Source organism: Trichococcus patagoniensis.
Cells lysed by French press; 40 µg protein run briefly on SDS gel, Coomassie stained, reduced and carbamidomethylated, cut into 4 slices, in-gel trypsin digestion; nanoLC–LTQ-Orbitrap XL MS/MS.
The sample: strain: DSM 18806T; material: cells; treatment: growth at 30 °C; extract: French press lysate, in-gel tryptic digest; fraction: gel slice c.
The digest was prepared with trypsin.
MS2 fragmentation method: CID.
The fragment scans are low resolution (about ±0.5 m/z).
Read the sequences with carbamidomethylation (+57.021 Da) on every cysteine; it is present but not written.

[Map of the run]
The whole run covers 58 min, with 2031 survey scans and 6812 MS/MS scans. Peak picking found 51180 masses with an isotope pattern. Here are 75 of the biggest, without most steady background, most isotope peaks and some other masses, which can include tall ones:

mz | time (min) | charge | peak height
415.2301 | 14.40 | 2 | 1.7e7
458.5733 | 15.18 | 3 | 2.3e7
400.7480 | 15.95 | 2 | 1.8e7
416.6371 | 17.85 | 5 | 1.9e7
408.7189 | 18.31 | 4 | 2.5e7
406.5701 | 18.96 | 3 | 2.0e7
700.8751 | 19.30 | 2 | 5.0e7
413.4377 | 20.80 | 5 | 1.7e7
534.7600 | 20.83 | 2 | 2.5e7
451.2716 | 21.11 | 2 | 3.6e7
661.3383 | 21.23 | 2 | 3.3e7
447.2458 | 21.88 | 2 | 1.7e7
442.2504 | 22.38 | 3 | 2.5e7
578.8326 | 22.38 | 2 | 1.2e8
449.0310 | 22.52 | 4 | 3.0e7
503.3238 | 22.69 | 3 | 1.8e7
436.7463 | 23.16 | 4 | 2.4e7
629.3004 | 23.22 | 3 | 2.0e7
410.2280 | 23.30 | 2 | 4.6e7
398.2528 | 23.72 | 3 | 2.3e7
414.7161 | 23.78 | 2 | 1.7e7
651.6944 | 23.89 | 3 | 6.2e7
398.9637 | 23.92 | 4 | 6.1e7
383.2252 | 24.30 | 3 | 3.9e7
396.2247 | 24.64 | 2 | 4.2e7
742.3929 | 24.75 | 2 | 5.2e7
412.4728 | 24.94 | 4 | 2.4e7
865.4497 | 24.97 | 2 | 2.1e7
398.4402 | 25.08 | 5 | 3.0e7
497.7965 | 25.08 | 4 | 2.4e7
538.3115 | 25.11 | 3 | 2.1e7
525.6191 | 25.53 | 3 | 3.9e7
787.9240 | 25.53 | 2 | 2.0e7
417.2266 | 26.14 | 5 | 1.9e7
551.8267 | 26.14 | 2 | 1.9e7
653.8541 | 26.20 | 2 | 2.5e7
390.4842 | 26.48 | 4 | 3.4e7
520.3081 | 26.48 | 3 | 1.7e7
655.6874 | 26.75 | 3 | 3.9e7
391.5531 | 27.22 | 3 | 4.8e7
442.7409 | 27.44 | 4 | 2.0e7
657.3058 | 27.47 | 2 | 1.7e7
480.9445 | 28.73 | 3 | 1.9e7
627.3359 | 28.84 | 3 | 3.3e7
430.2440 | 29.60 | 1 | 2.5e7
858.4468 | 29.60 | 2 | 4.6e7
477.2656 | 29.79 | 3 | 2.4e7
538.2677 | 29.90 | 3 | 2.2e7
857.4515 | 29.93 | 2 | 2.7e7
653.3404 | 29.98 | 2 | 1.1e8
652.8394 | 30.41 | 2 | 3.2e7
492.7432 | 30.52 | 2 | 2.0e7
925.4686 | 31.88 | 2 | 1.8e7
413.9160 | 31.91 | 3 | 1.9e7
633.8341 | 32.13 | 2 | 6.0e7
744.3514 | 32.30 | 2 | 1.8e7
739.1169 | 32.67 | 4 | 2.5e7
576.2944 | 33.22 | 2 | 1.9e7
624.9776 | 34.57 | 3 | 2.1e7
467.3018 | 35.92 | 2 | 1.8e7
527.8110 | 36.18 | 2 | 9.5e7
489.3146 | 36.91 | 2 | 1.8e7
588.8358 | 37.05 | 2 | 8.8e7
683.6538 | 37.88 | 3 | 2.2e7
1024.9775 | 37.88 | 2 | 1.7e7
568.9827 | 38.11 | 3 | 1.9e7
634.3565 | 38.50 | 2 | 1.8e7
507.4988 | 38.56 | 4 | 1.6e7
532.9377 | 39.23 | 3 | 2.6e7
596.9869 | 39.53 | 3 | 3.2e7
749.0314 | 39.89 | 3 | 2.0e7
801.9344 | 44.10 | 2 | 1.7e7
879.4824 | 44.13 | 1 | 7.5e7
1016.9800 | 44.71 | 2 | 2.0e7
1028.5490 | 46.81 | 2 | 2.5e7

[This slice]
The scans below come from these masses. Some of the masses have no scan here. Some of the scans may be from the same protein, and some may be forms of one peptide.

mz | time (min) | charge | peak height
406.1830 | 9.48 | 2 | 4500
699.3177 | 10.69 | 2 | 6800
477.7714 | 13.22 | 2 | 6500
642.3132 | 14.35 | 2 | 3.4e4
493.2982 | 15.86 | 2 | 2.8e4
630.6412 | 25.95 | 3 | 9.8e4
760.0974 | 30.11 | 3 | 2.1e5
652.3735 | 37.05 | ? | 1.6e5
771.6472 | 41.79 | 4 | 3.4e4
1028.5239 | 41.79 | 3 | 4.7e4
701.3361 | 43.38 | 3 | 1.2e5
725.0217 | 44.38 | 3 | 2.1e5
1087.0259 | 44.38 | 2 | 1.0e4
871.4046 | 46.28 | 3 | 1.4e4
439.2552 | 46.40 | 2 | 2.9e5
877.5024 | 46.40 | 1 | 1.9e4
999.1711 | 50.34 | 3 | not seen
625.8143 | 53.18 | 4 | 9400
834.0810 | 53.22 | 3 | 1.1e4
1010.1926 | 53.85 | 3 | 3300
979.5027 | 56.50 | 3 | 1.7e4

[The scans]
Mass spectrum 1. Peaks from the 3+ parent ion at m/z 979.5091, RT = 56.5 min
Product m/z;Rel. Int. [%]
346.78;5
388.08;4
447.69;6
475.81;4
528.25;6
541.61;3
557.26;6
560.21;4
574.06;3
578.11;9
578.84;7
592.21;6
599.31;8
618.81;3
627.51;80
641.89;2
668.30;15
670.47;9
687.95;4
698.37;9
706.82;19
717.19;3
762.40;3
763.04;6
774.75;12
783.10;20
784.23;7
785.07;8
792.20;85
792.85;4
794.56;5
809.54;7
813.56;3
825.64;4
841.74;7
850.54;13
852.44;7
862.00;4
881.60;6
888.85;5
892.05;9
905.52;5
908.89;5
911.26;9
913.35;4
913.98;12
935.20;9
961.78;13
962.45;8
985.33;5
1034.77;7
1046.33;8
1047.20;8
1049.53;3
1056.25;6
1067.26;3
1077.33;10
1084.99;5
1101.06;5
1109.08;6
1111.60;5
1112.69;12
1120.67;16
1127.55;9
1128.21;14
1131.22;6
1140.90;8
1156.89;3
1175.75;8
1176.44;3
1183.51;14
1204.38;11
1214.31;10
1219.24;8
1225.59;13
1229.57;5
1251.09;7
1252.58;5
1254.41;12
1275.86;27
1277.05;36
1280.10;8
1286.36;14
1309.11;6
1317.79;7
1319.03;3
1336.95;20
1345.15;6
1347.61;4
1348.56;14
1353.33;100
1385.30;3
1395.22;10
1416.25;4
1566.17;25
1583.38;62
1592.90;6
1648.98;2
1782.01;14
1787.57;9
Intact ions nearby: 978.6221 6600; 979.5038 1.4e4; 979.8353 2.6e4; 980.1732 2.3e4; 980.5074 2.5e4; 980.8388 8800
Annotated peaks:
- b_14, 1353.33
- y_15²⁺, 792.20
- b_13²⁺, 627.51
- y_15, 1583.38
- y_7, 783.10
- b_14-H2O²⁺, 668.30
- b_26²⁺, 1286.36
- b_13, 1254.41
- y_11, 1214.31
- b_22²⁺, 1077.33
- b_12²⁺, 578.11
- b_19²⁺, 935.20
- y_7 isotope, 784.23
- y_16²⁺, 841.74
- b_11, 1056.25
- y_10, 1067.26
- y_13, 1385.30
Peptide: QGAIAAGEPM[Oxidation]NVVVPTGNFGNILAAYFAK, probable, 90%
From: Threonine synthase (C8U37_11926, A0A2T5IDU3)

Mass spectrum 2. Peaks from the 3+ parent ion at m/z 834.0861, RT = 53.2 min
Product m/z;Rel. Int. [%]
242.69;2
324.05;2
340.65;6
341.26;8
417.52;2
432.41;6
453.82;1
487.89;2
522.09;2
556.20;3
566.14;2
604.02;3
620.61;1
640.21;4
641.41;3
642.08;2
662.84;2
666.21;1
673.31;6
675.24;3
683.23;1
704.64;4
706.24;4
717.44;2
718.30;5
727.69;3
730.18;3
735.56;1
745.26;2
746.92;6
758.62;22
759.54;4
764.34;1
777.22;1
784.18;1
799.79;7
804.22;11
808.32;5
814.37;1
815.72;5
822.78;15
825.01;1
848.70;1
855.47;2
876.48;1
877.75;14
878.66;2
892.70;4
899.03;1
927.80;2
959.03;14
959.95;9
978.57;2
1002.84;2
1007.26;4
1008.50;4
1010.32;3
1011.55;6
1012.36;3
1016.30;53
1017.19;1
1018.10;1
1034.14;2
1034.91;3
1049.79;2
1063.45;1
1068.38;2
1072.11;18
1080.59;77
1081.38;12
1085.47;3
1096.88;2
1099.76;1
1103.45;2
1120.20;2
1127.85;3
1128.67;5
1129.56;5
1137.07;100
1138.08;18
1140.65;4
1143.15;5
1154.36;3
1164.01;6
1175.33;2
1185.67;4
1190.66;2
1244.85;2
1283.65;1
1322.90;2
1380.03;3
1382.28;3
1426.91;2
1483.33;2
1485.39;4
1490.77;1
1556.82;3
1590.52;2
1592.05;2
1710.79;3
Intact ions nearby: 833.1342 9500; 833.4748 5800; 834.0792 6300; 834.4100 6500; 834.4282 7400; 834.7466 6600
Annotated peaks:
- y_18²⁺, 1137.07
- y_17²⁺, 1080.59
- y_16²⁺, 1016.30
- y_18³⁺, 758.62
- y_15²⁺, 959.03
- y_14²⁺, 877.75
- y_13²⁺, 804.22
- b_3, 341.26
- y_12²⁺, 746.92
- y_11²⁺, 673.31
- y_3, 432.41
- b_8, 1008.50
- b_14²⁺, 892.70
- y_9, 1103.45
Peptide: NLLENYFNFIEKEEAVDKER, confident, 99%
From: Collagenase-like PrtC family protease (C8U37_103152, A0A2T5IPL4)

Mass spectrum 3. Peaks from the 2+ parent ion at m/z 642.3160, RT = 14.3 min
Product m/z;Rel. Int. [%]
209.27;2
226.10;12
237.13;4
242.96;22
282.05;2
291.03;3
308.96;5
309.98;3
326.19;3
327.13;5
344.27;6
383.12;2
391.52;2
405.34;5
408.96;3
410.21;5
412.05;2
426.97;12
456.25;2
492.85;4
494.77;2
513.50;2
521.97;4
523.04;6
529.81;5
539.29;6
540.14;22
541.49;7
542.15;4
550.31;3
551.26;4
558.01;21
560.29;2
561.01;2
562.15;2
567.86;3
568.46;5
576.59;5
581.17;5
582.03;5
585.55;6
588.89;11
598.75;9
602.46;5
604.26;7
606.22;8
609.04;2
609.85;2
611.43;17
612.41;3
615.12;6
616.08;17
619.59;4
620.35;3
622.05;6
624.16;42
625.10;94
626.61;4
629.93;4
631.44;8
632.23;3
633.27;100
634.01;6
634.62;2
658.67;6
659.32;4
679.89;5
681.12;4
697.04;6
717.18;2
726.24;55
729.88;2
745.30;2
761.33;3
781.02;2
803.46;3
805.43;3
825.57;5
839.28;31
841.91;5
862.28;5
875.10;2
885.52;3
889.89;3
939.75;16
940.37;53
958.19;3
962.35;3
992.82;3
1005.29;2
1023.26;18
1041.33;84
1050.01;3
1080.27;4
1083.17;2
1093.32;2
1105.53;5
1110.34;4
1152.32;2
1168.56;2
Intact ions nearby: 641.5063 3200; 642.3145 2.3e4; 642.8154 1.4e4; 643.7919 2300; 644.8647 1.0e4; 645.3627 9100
Annotated peaks:
- p-H2O²⁺, 633.27
- y_6, 625.10
- y_10, 1041.33
- y_7, 726.24
- y_9, 940.37
- y_8, 839.28
- b_2, 242.96
- b_5-H2O, 540.14
- b_5, 558.01
- b_2-NH3, 226.10
- b_4-H2O, 426.97
- b_8-NH3, 862.28
- b_6, 659.32
- y_3, 291.03
Peptide: NQTTITGYNSGK, confident, 99%
From: Ribonuclease HIII (rnhC, A0A2T5IKL4)

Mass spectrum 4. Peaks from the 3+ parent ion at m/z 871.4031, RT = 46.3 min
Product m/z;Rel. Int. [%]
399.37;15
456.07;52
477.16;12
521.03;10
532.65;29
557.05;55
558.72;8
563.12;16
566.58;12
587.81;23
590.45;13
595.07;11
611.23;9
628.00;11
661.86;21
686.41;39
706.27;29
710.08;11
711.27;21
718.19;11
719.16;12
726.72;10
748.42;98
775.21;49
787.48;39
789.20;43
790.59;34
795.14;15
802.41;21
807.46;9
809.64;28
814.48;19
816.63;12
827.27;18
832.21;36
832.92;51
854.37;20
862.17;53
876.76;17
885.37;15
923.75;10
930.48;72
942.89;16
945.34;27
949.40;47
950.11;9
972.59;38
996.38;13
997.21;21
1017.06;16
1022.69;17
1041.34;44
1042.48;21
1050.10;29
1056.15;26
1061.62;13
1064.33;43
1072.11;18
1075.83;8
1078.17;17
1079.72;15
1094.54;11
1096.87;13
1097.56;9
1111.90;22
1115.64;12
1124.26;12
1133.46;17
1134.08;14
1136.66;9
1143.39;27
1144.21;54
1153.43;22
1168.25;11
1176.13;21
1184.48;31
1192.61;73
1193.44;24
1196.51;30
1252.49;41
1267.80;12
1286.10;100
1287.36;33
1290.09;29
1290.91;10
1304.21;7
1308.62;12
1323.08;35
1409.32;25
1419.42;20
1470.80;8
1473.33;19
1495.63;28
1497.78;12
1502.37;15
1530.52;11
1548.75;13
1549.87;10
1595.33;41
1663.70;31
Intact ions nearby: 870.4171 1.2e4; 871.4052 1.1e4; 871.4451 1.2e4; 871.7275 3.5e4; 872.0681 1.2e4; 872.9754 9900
Annotated peaks:
- y_21²⁺, 1192.61
- b_16²⁺, 930.48
- b_13²⁺, 775.21
- y_9 or y_17²⁺, 949.40
- y_10, 1064.33
- b_14²⁺, 832.21
- b_14, 1663.70
- b_10, 1143.39
- y_12²⁺, 661.86
- b_12, 1419.42
- b_19²⁺, 1133.46
- b_9, 996.38
- y_6, 590.45
- b_13, 1548.75
- b_13 isotope, 1549.87
Peptide: DILDEEHGSFFEEDPVYELSGGK, confident, 99%
From: Uncharacterized protein (C8U37_107110, A0A2T5ILN5)

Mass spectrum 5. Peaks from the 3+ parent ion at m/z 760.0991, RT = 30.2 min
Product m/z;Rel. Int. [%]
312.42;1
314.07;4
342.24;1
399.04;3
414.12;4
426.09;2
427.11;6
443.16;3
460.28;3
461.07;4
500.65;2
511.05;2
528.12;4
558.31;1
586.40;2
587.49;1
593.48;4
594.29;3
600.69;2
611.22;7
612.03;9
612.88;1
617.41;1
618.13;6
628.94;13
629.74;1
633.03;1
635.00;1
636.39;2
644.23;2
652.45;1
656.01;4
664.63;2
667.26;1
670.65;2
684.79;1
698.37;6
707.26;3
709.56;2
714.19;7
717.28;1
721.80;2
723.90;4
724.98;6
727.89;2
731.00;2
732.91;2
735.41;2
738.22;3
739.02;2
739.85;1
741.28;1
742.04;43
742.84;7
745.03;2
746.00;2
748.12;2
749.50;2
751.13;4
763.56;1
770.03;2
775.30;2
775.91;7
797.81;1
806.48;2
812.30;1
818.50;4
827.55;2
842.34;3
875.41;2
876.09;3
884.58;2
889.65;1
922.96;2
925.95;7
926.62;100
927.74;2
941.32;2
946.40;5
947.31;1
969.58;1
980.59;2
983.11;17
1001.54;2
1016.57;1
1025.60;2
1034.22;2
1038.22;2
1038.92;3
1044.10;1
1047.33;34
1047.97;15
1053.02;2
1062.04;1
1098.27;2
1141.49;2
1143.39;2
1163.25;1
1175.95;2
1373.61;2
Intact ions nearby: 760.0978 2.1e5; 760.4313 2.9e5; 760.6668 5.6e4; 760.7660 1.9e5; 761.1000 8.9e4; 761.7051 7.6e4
Annotated peaks:
- y_19²⁺, 926.62
- y_21²⁺, 1047.33
- y_20²⁺, 983.11
- y_6, 628.94
- y_6-NH3 or y_19-H2O³⁺, 612.03
- y_6-H2O, 611.22
- b_16²⁺, 775.91
- b_4, 427.11
- b_8, 751.13
- b_3, 314.07
- y_5, 528.12
- y_17²⁺, 842.34
Peptide: AIEIPAGVTVTQQGNAVTVKGPK, confident, 99%
From: Large ribosomal subunit protein uL6 (rplF, A0A2T5IP81)

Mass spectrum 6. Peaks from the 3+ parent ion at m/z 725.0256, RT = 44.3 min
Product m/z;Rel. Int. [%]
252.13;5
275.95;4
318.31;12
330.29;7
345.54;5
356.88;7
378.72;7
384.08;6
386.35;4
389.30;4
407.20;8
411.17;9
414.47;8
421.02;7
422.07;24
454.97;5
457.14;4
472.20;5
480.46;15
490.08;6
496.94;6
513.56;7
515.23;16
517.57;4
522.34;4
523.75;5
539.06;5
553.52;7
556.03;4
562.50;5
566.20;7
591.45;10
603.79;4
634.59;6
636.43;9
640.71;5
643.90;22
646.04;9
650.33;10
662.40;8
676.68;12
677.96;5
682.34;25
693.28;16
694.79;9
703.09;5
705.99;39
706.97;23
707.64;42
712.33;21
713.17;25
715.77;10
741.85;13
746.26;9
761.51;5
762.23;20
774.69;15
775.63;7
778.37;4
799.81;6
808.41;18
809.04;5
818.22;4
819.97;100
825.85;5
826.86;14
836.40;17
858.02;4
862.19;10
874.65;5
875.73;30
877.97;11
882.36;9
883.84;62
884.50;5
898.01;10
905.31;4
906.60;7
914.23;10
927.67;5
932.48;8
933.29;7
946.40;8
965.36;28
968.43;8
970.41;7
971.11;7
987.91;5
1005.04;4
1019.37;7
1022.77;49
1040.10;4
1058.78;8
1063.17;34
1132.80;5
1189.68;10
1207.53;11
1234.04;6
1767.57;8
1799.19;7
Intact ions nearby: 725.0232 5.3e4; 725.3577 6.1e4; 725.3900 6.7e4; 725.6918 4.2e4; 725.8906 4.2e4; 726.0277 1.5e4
Annotated peaks:
- y_14²⁺, 819.97
- y_15²⁺, 883.84
- y_17²⁺, 1022.77
- y_12²⁺, 705.99
- y_8 or y_15-NH3²⁺, 875.73
- y_16²⁺, 965.36
- y_17³⁺, 682.34
- y_13²⁺, 762.23
- y_7, 774.69
- b_6, 650.33
- b_7-NH3, 746.26
- y_18²⁺, 1058.78
- b_4, 407.20
- y_7 isotope, 775.63
Peptide: GADYQDIDCFITDKVLTAK, confident, 99%
From: DeoR family transcriptional regulator (C8U37_11261, A0A2T5IJ15)

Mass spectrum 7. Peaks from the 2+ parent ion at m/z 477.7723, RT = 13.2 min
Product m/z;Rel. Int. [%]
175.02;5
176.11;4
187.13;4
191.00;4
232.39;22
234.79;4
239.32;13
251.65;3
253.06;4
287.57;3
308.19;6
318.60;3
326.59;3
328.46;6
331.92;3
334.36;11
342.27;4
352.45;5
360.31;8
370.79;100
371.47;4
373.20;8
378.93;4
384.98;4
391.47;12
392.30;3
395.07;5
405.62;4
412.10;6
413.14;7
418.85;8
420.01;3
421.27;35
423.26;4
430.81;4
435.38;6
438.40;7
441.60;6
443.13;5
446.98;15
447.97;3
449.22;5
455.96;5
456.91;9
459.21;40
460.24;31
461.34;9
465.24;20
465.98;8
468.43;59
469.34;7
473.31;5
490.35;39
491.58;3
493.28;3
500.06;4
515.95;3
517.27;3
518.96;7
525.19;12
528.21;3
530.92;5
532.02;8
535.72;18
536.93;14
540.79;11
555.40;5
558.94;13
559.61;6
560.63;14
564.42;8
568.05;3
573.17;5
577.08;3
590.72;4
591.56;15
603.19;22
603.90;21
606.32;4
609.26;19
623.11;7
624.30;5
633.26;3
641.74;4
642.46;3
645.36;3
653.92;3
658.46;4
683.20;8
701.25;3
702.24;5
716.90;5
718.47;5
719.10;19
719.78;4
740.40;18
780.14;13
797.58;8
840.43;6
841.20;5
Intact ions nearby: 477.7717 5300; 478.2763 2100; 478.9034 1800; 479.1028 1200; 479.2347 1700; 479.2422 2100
Annotated peaks:
- y_6²⁺, 370.79
- p-H2O²⁺, 468.43
- y_4, 490.35
- y_7²⁺, 421.27
- y_5, 603.19
- b_4, 465.24
- y_6, 740.40
- b_3-H2O, 334.36
- y_3-H2O, 373.20
- b_5, 564.42
- y_1, 175.02
- a_2, 187.13
Peptide: ITHLVTDR, confident, 99%
From: DeoR family transcriptional regulator (C8U37_11530, A0A2T5IGK1)

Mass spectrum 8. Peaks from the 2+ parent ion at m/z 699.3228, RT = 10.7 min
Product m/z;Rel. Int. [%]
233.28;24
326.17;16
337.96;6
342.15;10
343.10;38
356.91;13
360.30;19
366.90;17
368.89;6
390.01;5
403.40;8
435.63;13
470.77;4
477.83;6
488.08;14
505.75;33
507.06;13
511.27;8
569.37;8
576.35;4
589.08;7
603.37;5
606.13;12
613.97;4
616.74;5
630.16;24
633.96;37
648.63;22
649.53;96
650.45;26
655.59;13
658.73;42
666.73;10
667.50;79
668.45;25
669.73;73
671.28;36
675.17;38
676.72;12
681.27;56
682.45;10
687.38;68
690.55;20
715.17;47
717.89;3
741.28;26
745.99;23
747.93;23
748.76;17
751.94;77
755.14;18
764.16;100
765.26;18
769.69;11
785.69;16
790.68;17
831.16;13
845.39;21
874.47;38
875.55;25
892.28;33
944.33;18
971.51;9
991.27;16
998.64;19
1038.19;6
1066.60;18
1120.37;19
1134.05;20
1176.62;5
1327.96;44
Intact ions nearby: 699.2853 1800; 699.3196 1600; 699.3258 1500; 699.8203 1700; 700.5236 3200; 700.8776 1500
Annotated peaks:
- y_7, 764.16
- b_5, 633.96
- y_8, 892.28
- y_10, 1120.37
- y_7 isotope, 765.26
- y_9, 991.27
- b_4-H2O, 488.08
- a_5, 606.13
- a_9, 1038.19
- b_3-NH3, 390.01
Peptide: YNEVQPTM[Oxidation]SQGK, confident, 99%
From: Ribonuclease HIII (rnhC, A0A2T5IKL4)

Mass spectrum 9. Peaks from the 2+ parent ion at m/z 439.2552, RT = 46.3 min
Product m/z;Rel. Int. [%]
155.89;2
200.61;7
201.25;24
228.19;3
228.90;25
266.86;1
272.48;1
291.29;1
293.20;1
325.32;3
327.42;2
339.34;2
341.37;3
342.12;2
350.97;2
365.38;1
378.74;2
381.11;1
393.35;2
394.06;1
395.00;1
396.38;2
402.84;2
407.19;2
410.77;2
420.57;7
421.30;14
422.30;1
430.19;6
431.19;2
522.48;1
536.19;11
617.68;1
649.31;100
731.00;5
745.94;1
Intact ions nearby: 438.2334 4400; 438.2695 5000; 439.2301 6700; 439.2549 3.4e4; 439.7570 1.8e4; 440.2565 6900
Annotated peaks:
- y_5, 649.31
- b_2, 228.90
- y_4, 536.19
- p-H2O²⁺, 430.19
- y_5²⁺, 325.32
- b_3, 342.12
- y_3, 407.19
Peptide: DILEFLK, probable, 95%
From: DeoR family transcriptional regulator (C8U37_11261, A0A2T5IJ15)

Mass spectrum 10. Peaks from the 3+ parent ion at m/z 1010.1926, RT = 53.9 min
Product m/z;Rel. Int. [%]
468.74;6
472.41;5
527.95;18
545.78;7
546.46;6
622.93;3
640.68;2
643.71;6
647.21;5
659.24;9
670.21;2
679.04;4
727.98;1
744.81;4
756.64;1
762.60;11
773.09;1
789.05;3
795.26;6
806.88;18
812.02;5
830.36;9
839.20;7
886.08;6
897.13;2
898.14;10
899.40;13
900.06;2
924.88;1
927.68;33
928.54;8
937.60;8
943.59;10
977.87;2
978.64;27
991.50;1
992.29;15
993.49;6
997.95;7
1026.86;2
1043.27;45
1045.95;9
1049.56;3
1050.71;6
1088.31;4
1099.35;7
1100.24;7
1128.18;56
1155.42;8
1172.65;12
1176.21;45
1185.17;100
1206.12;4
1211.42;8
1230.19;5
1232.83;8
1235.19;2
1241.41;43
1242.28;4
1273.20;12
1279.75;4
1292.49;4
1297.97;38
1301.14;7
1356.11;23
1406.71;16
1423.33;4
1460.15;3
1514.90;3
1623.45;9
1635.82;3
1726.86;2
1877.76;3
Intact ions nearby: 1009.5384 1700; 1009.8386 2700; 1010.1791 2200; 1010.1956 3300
Annotated peaks:
- y_21²⁺, 1185.17
- y_20²⁺, 1128.18
- y_18²⁺ or b_19²⁺, 1043.27
- y_21-H2O²⁺, 1176.21
- y_22²⁺, 1241.41
- y_23²⁺, 1297.97
- y_17²⁺, 978.64
- y_24²⁺, 1356.11
- y_13²⁺, 806.88
- y_25²⁺, 1406.71
- y_15²⁺, 899.40
- y_10, 1172.65
- y_8 or b_9, 943.59
- b_6, 659.24
- b_8, 830.36
- y_22-H2O²⁺, 1232.83
- y_14, 1726.86
Peptide: SETDIINGLETGADYYITKPFSPNLLR at M+1, confident, 99%
From: DNA-binding response OmpR family regulator (C8U37_103119, A0A2T5IPI3)

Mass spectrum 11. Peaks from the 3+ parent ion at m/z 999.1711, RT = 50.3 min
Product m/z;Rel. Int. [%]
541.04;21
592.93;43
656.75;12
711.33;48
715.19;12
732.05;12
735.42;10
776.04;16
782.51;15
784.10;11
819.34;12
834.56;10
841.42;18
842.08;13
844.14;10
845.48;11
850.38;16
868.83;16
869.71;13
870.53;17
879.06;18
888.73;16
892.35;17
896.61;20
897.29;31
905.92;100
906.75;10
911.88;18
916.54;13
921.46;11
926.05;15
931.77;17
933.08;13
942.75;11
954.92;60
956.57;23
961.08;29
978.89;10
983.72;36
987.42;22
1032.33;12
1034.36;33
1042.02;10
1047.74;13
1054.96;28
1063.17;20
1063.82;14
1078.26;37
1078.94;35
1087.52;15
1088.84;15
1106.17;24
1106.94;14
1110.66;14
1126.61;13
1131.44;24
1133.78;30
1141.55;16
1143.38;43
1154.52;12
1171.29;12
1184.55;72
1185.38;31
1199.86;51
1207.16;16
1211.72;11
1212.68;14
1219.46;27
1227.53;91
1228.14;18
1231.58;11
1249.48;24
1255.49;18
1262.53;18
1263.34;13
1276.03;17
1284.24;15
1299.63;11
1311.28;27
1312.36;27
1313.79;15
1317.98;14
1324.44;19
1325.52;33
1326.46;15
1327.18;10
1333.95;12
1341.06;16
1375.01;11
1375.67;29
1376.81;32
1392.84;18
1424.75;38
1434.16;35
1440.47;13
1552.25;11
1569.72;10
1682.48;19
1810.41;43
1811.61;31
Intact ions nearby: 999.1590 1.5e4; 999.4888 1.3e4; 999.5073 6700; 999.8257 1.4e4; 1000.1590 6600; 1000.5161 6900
Annotated peaks:
- b_16²⁺, 905.92
- b_23²⁺, 1227.53
- y_12, 1184.55
- b_17²⁺, 954.92
- y_7, 711.33
- y_12²⁺, 592.93
- b_27²⁺, 1424.75
- b_25²⁺, 1325.52
- y_26²⁺, 1376.81
- y_12 isotope, 1185.38
- y_21²⁺, 1106.17
- b_15, 1682.48
- b_24²⁺, 1276.03
- y_11, 1087.52
- y_8, 782.51
- b_15²⁺, 842.08
- b_26²⁺, 1375.01
- b_7, 784.10
- b_14, 1569.72
Peptide: ELSYSGFSVFHDEALQPAFSAGIPVVVK at M+1, likely, 80% / ELSYSGFSVFHDEALQ[Deamidated]PAFSAGIPVVVK, unlikely, 5%
From: Aspartokinase (C8U37_105124, A0A2T5IN30)

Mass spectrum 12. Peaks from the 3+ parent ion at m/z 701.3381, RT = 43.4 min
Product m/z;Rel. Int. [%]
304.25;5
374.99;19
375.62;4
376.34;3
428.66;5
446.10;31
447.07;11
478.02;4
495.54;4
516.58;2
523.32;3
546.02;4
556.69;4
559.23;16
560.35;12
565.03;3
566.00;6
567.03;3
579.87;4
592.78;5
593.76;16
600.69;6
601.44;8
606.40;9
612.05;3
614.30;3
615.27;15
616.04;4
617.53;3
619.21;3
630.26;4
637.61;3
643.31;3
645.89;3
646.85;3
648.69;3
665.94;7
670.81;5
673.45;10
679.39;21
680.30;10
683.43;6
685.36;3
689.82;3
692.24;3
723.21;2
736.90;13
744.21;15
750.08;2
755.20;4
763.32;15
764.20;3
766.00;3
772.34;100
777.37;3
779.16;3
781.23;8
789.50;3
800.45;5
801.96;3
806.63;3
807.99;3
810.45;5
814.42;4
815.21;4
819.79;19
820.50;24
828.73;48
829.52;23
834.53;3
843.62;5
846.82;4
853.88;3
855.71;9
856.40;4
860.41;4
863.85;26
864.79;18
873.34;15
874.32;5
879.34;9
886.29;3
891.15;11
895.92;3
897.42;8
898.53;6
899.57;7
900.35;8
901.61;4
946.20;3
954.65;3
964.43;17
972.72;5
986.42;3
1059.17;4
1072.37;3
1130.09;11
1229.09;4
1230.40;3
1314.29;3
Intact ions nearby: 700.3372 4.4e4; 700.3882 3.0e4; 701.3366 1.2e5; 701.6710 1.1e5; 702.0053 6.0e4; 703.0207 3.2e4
Annotated peaks:
- b_14²⁺, 772.34
- b_15²⁺, 828.73
- y_4, 446.10
- y_3, 374.99
- b_15-H2O²⁺, 819.79
- b_18²⁺, 964.43
- y_5, 559.23
- y_7, 744.21
- b_14-H2O²⁺, 763.32
- y_8, 873.34
- b_11²⁺, 615.27
- b_13²⁺, 736.90
- y_4 isotope, 447.07
- b_16-NH3²⁺ or b_16-H2O²⁺, 855.71
- y_16²⁺, 879.34
- b_11-H2O²⁺, 606.40
- b_17²⁺, 900.35
- y_8 isotope, 874.32
- y_6, 630.26
Peptide: TGWDSDHLFAVENALAAER, confident, 99%
From: tRNA-dihydrouridine synthase (C8U37_10335, A0A2T5IPA2)

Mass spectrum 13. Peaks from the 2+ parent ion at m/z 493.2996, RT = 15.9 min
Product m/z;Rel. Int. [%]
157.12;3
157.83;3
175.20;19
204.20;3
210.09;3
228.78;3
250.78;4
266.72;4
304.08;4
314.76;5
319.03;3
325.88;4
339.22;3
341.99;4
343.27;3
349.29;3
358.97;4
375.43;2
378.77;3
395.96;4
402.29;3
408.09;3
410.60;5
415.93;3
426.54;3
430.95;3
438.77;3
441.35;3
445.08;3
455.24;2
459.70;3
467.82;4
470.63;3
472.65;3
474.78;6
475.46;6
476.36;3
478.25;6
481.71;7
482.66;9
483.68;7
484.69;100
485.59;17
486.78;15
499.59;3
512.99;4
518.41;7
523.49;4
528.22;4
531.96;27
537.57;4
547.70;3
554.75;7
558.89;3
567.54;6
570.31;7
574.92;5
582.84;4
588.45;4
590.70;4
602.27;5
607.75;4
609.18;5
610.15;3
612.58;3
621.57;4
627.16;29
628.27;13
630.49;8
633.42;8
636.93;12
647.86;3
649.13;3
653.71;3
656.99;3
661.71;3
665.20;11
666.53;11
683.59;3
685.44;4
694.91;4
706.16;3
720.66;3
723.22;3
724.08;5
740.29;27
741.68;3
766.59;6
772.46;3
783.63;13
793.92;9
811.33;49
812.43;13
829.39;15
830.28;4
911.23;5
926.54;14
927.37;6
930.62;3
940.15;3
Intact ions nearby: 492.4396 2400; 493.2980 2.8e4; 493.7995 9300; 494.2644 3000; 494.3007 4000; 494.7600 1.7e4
Annotated peaks:
- b_9, 811.33
- b_7, 627.16
- b_8, 740.29
- y_9, 829.39
- b_7 isotope, 628.27
- b_9 isotope, 812.43
- y_6, 602.27
- b_7-H2O, 609.18
- y_9 isotope, 830.28
Peptide: RGAVGSVLAR, confident, 99%
From: Collagenase-like PrtC family protease (C8U37_103152, A0A2T5IPL4)

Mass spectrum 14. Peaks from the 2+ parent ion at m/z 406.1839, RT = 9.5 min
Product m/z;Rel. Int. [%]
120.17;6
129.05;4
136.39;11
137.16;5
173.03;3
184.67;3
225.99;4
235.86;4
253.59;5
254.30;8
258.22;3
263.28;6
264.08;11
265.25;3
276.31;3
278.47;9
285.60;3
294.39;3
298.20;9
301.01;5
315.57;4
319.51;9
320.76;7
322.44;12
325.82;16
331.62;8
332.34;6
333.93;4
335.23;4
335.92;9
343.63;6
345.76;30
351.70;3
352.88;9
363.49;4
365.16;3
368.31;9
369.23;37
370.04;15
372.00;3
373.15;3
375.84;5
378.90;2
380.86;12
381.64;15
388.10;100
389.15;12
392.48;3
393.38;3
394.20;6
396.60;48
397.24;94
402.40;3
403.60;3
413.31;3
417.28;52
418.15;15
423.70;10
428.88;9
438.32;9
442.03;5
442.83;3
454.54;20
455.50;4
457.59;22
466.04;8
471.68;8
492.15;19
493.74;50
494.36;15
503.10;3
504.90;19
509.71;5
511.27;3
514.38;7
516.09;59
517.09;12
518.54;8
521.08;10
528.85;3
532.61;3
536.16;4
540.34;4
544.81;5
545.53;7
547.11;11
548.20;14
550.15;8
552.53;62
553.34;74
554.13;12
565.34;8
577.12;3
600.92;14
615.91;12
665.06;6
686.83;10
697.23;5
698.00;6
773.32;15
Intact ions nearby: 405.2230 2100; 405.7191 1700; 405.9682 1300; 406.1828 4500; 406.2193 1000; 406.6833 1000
Annotated peaks: no ion series assigned
Peptide: not identified

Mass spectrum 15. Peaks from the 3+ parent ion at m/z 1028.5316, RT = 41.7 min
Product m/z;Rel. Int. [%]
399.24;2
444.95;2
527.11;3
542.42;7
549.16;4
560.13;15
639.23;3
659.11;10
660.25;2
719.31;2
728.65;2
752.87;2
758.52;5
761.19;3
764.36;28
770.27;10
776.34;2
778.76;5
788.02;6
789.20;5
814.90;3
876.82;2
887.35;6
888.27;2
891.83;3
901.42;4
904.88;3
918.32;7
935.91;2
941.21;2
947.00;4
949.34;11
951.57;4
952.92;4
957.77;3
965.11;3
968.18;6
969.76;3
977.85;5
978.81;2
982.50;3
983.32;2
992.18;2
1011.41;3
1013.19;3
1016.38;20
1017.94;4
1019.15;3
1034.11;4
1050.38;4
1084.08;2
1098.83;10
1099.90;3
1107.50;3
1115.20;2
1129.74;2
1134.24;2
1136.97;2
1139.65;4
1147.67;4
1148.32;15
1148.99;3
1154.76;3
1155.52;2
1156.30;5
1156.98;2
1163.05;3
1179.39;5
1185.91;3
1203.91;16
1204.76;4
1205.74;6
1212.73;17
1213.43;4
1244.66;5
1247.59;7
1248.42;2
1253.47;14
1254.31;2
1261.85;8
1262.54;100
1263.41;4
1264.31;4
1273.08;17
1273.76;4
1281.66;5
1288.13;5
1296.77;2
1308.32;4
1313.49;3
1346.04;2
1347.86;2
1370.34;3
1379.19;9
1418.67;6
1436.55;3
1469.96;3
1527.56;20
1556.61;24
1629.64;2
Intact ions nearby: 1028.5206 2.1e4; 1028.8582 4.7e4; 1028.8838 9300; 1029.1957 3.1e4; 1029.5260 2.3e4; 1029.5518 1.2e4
Annotated peaks:
- b_23²⁺, 1262.54
- y_14²⁺, 764.36
- b_14, 1556.61
- y_9, 1016.38
- y_14, 1527.56
- b_22²⁺, 1212.73
- y_23²⁺, 1273.08
- b_22-H2O²⁺, 1203.91
- y_5, 560.13
- b_21²⁺, 1148.32
- b_23-H2O²⁺, 1253.47
- b_17²⁺, 949.34
- b_20²⁺, 1098.83
- y_6, 659.11
- b_26²⁺, 1418.67
- y_8, 887.35
- b_18²⁺, 977.85
- b_14²⁺, 778.76
- b_11, 1179.39
- y_17²⁺, 952.92
- y_21²⁺, 1163.05
- y_15²⁺, 814.90
- b_16²⁺, 891.83
- y_6 isotope, 660.25
Peptide: LVLNVGYSHPVEFTPEDGIEVEVPTNTK, confident, 99%
From: Large ribosomal subunit protein uL6 (rplF, A0A2T5IP81)

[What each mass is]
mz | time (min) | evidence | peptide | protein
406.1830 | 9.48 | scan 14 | unknown | -
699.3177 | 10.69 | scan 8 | YNEVQPTM[Oxidation]SQGK | rnhC
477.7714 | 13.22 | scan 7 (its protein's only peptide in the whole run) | ITHLVTDR | DeoR family transcriptional regulator (A0A2T5IGK1) (rests on one peptide)
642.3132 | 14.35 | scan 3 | NQTTITGYNSGK | rnhC
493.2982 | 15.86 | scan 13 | RGAVGSVLAR | Collagenase-like PrtC family protease (A0A2T5IPL4)
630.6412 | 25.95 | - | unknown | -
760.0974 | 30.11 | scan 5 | AIEIPAGVTVTQQGNAVTVKGPK | rplF
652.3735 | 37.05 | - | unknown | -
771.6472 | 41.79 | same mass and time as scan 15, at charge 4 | LVLNVGYSHPVEFTPEDGIEVEVPTNTK | rplF
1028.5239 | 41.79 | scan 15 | LVLNVGYSHPVEFTPEDGIEVEVPTNTK | rplF
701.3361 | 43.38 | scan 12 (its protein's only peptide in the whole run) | TGWDSDHLFAVENALAAER | tRNA-dihydrouridine synthase (A0A2T5IPA2) (rests on one peptide)
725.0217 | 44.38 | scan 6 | GADYQDIDCFITDKVLTAK | DeoR family transcriptional regulator (A0A2T5IJ15)
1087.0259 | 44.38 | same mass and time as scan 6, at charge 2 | GADYQDIDCFITDKVLTAK | DeoR family transcriptional regulator (A0A2T5IJ15)
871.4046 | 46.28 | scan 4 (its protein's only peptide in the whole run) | DILDEEHGSFFEEDPVYELSGGK | Uncharacterized protein (A0A2T5ILN5) (rests on one peptide)
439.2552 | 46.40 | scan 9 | DILEFLK | DeoR family transcriptional regulator (A0A2T5IJ15)
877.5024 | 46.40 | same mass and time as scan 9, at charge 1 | DILEFLK | DeoR family transcriptional regulator (A0A2T5IJ15)
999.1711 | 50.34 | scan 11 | ELSYSGFSVFHDEALQPAFSAGIPVVVK at M+1 (uncertain) | Aspartokinase (A0A2T5IN30)
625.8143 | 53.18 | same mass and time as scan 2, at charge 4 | NLLENYFNFIEKEEAVDKER | Collagenase-like PrtC family protease (A0A2T5IPL4)
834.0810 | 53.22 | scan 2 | NLLENYFNFIEKEEAVDKER | Collagenase-like PrtC family protease (A0A2T5IPL4)
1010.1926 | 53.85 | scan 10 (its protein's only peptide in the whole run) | SETDIINGLETGADYYITKPFSPNLLR at M+1 | DNA-binding response OmpR family regulator (A0A2T5IPI3) (rests on one peptide)
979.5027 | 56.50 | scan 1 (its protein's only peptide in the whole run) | QGAIAAGEPM[Oxidation]NVVVPTGNFGNILAAYFAK | Threonine synthase (A0A2T5IDU3) (rests on one peptide)

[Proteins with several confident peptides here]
- Scans 2 and 13: 2 peptides of Collagenase-like PrtC family protease (C8U37_103152, A0A2T5IPL4). These scans cover residues 130-139 and 173-192 of its 306 residues.
- Scans 3 and 8: 2 peptides of Ribonuclease HIII (rnhC, A0A2T5IKL4). These scans cover residues 38-49 and 171-182 of its 316 residues.
- Scans 5 and 15: 2 peptides of Large ribosomal subunit protein uL6 (rplF, A0A2T5IP81). These scans cover residues 8-30 and 103-130 of its 178 residues.
- Scans 6 and 9: 2 peptides of DeoR family transcriptional regulator (C8U37_11261, A0A2T5IJ15). These scans cover residues 39-45 and 217-235 of its 253 residues.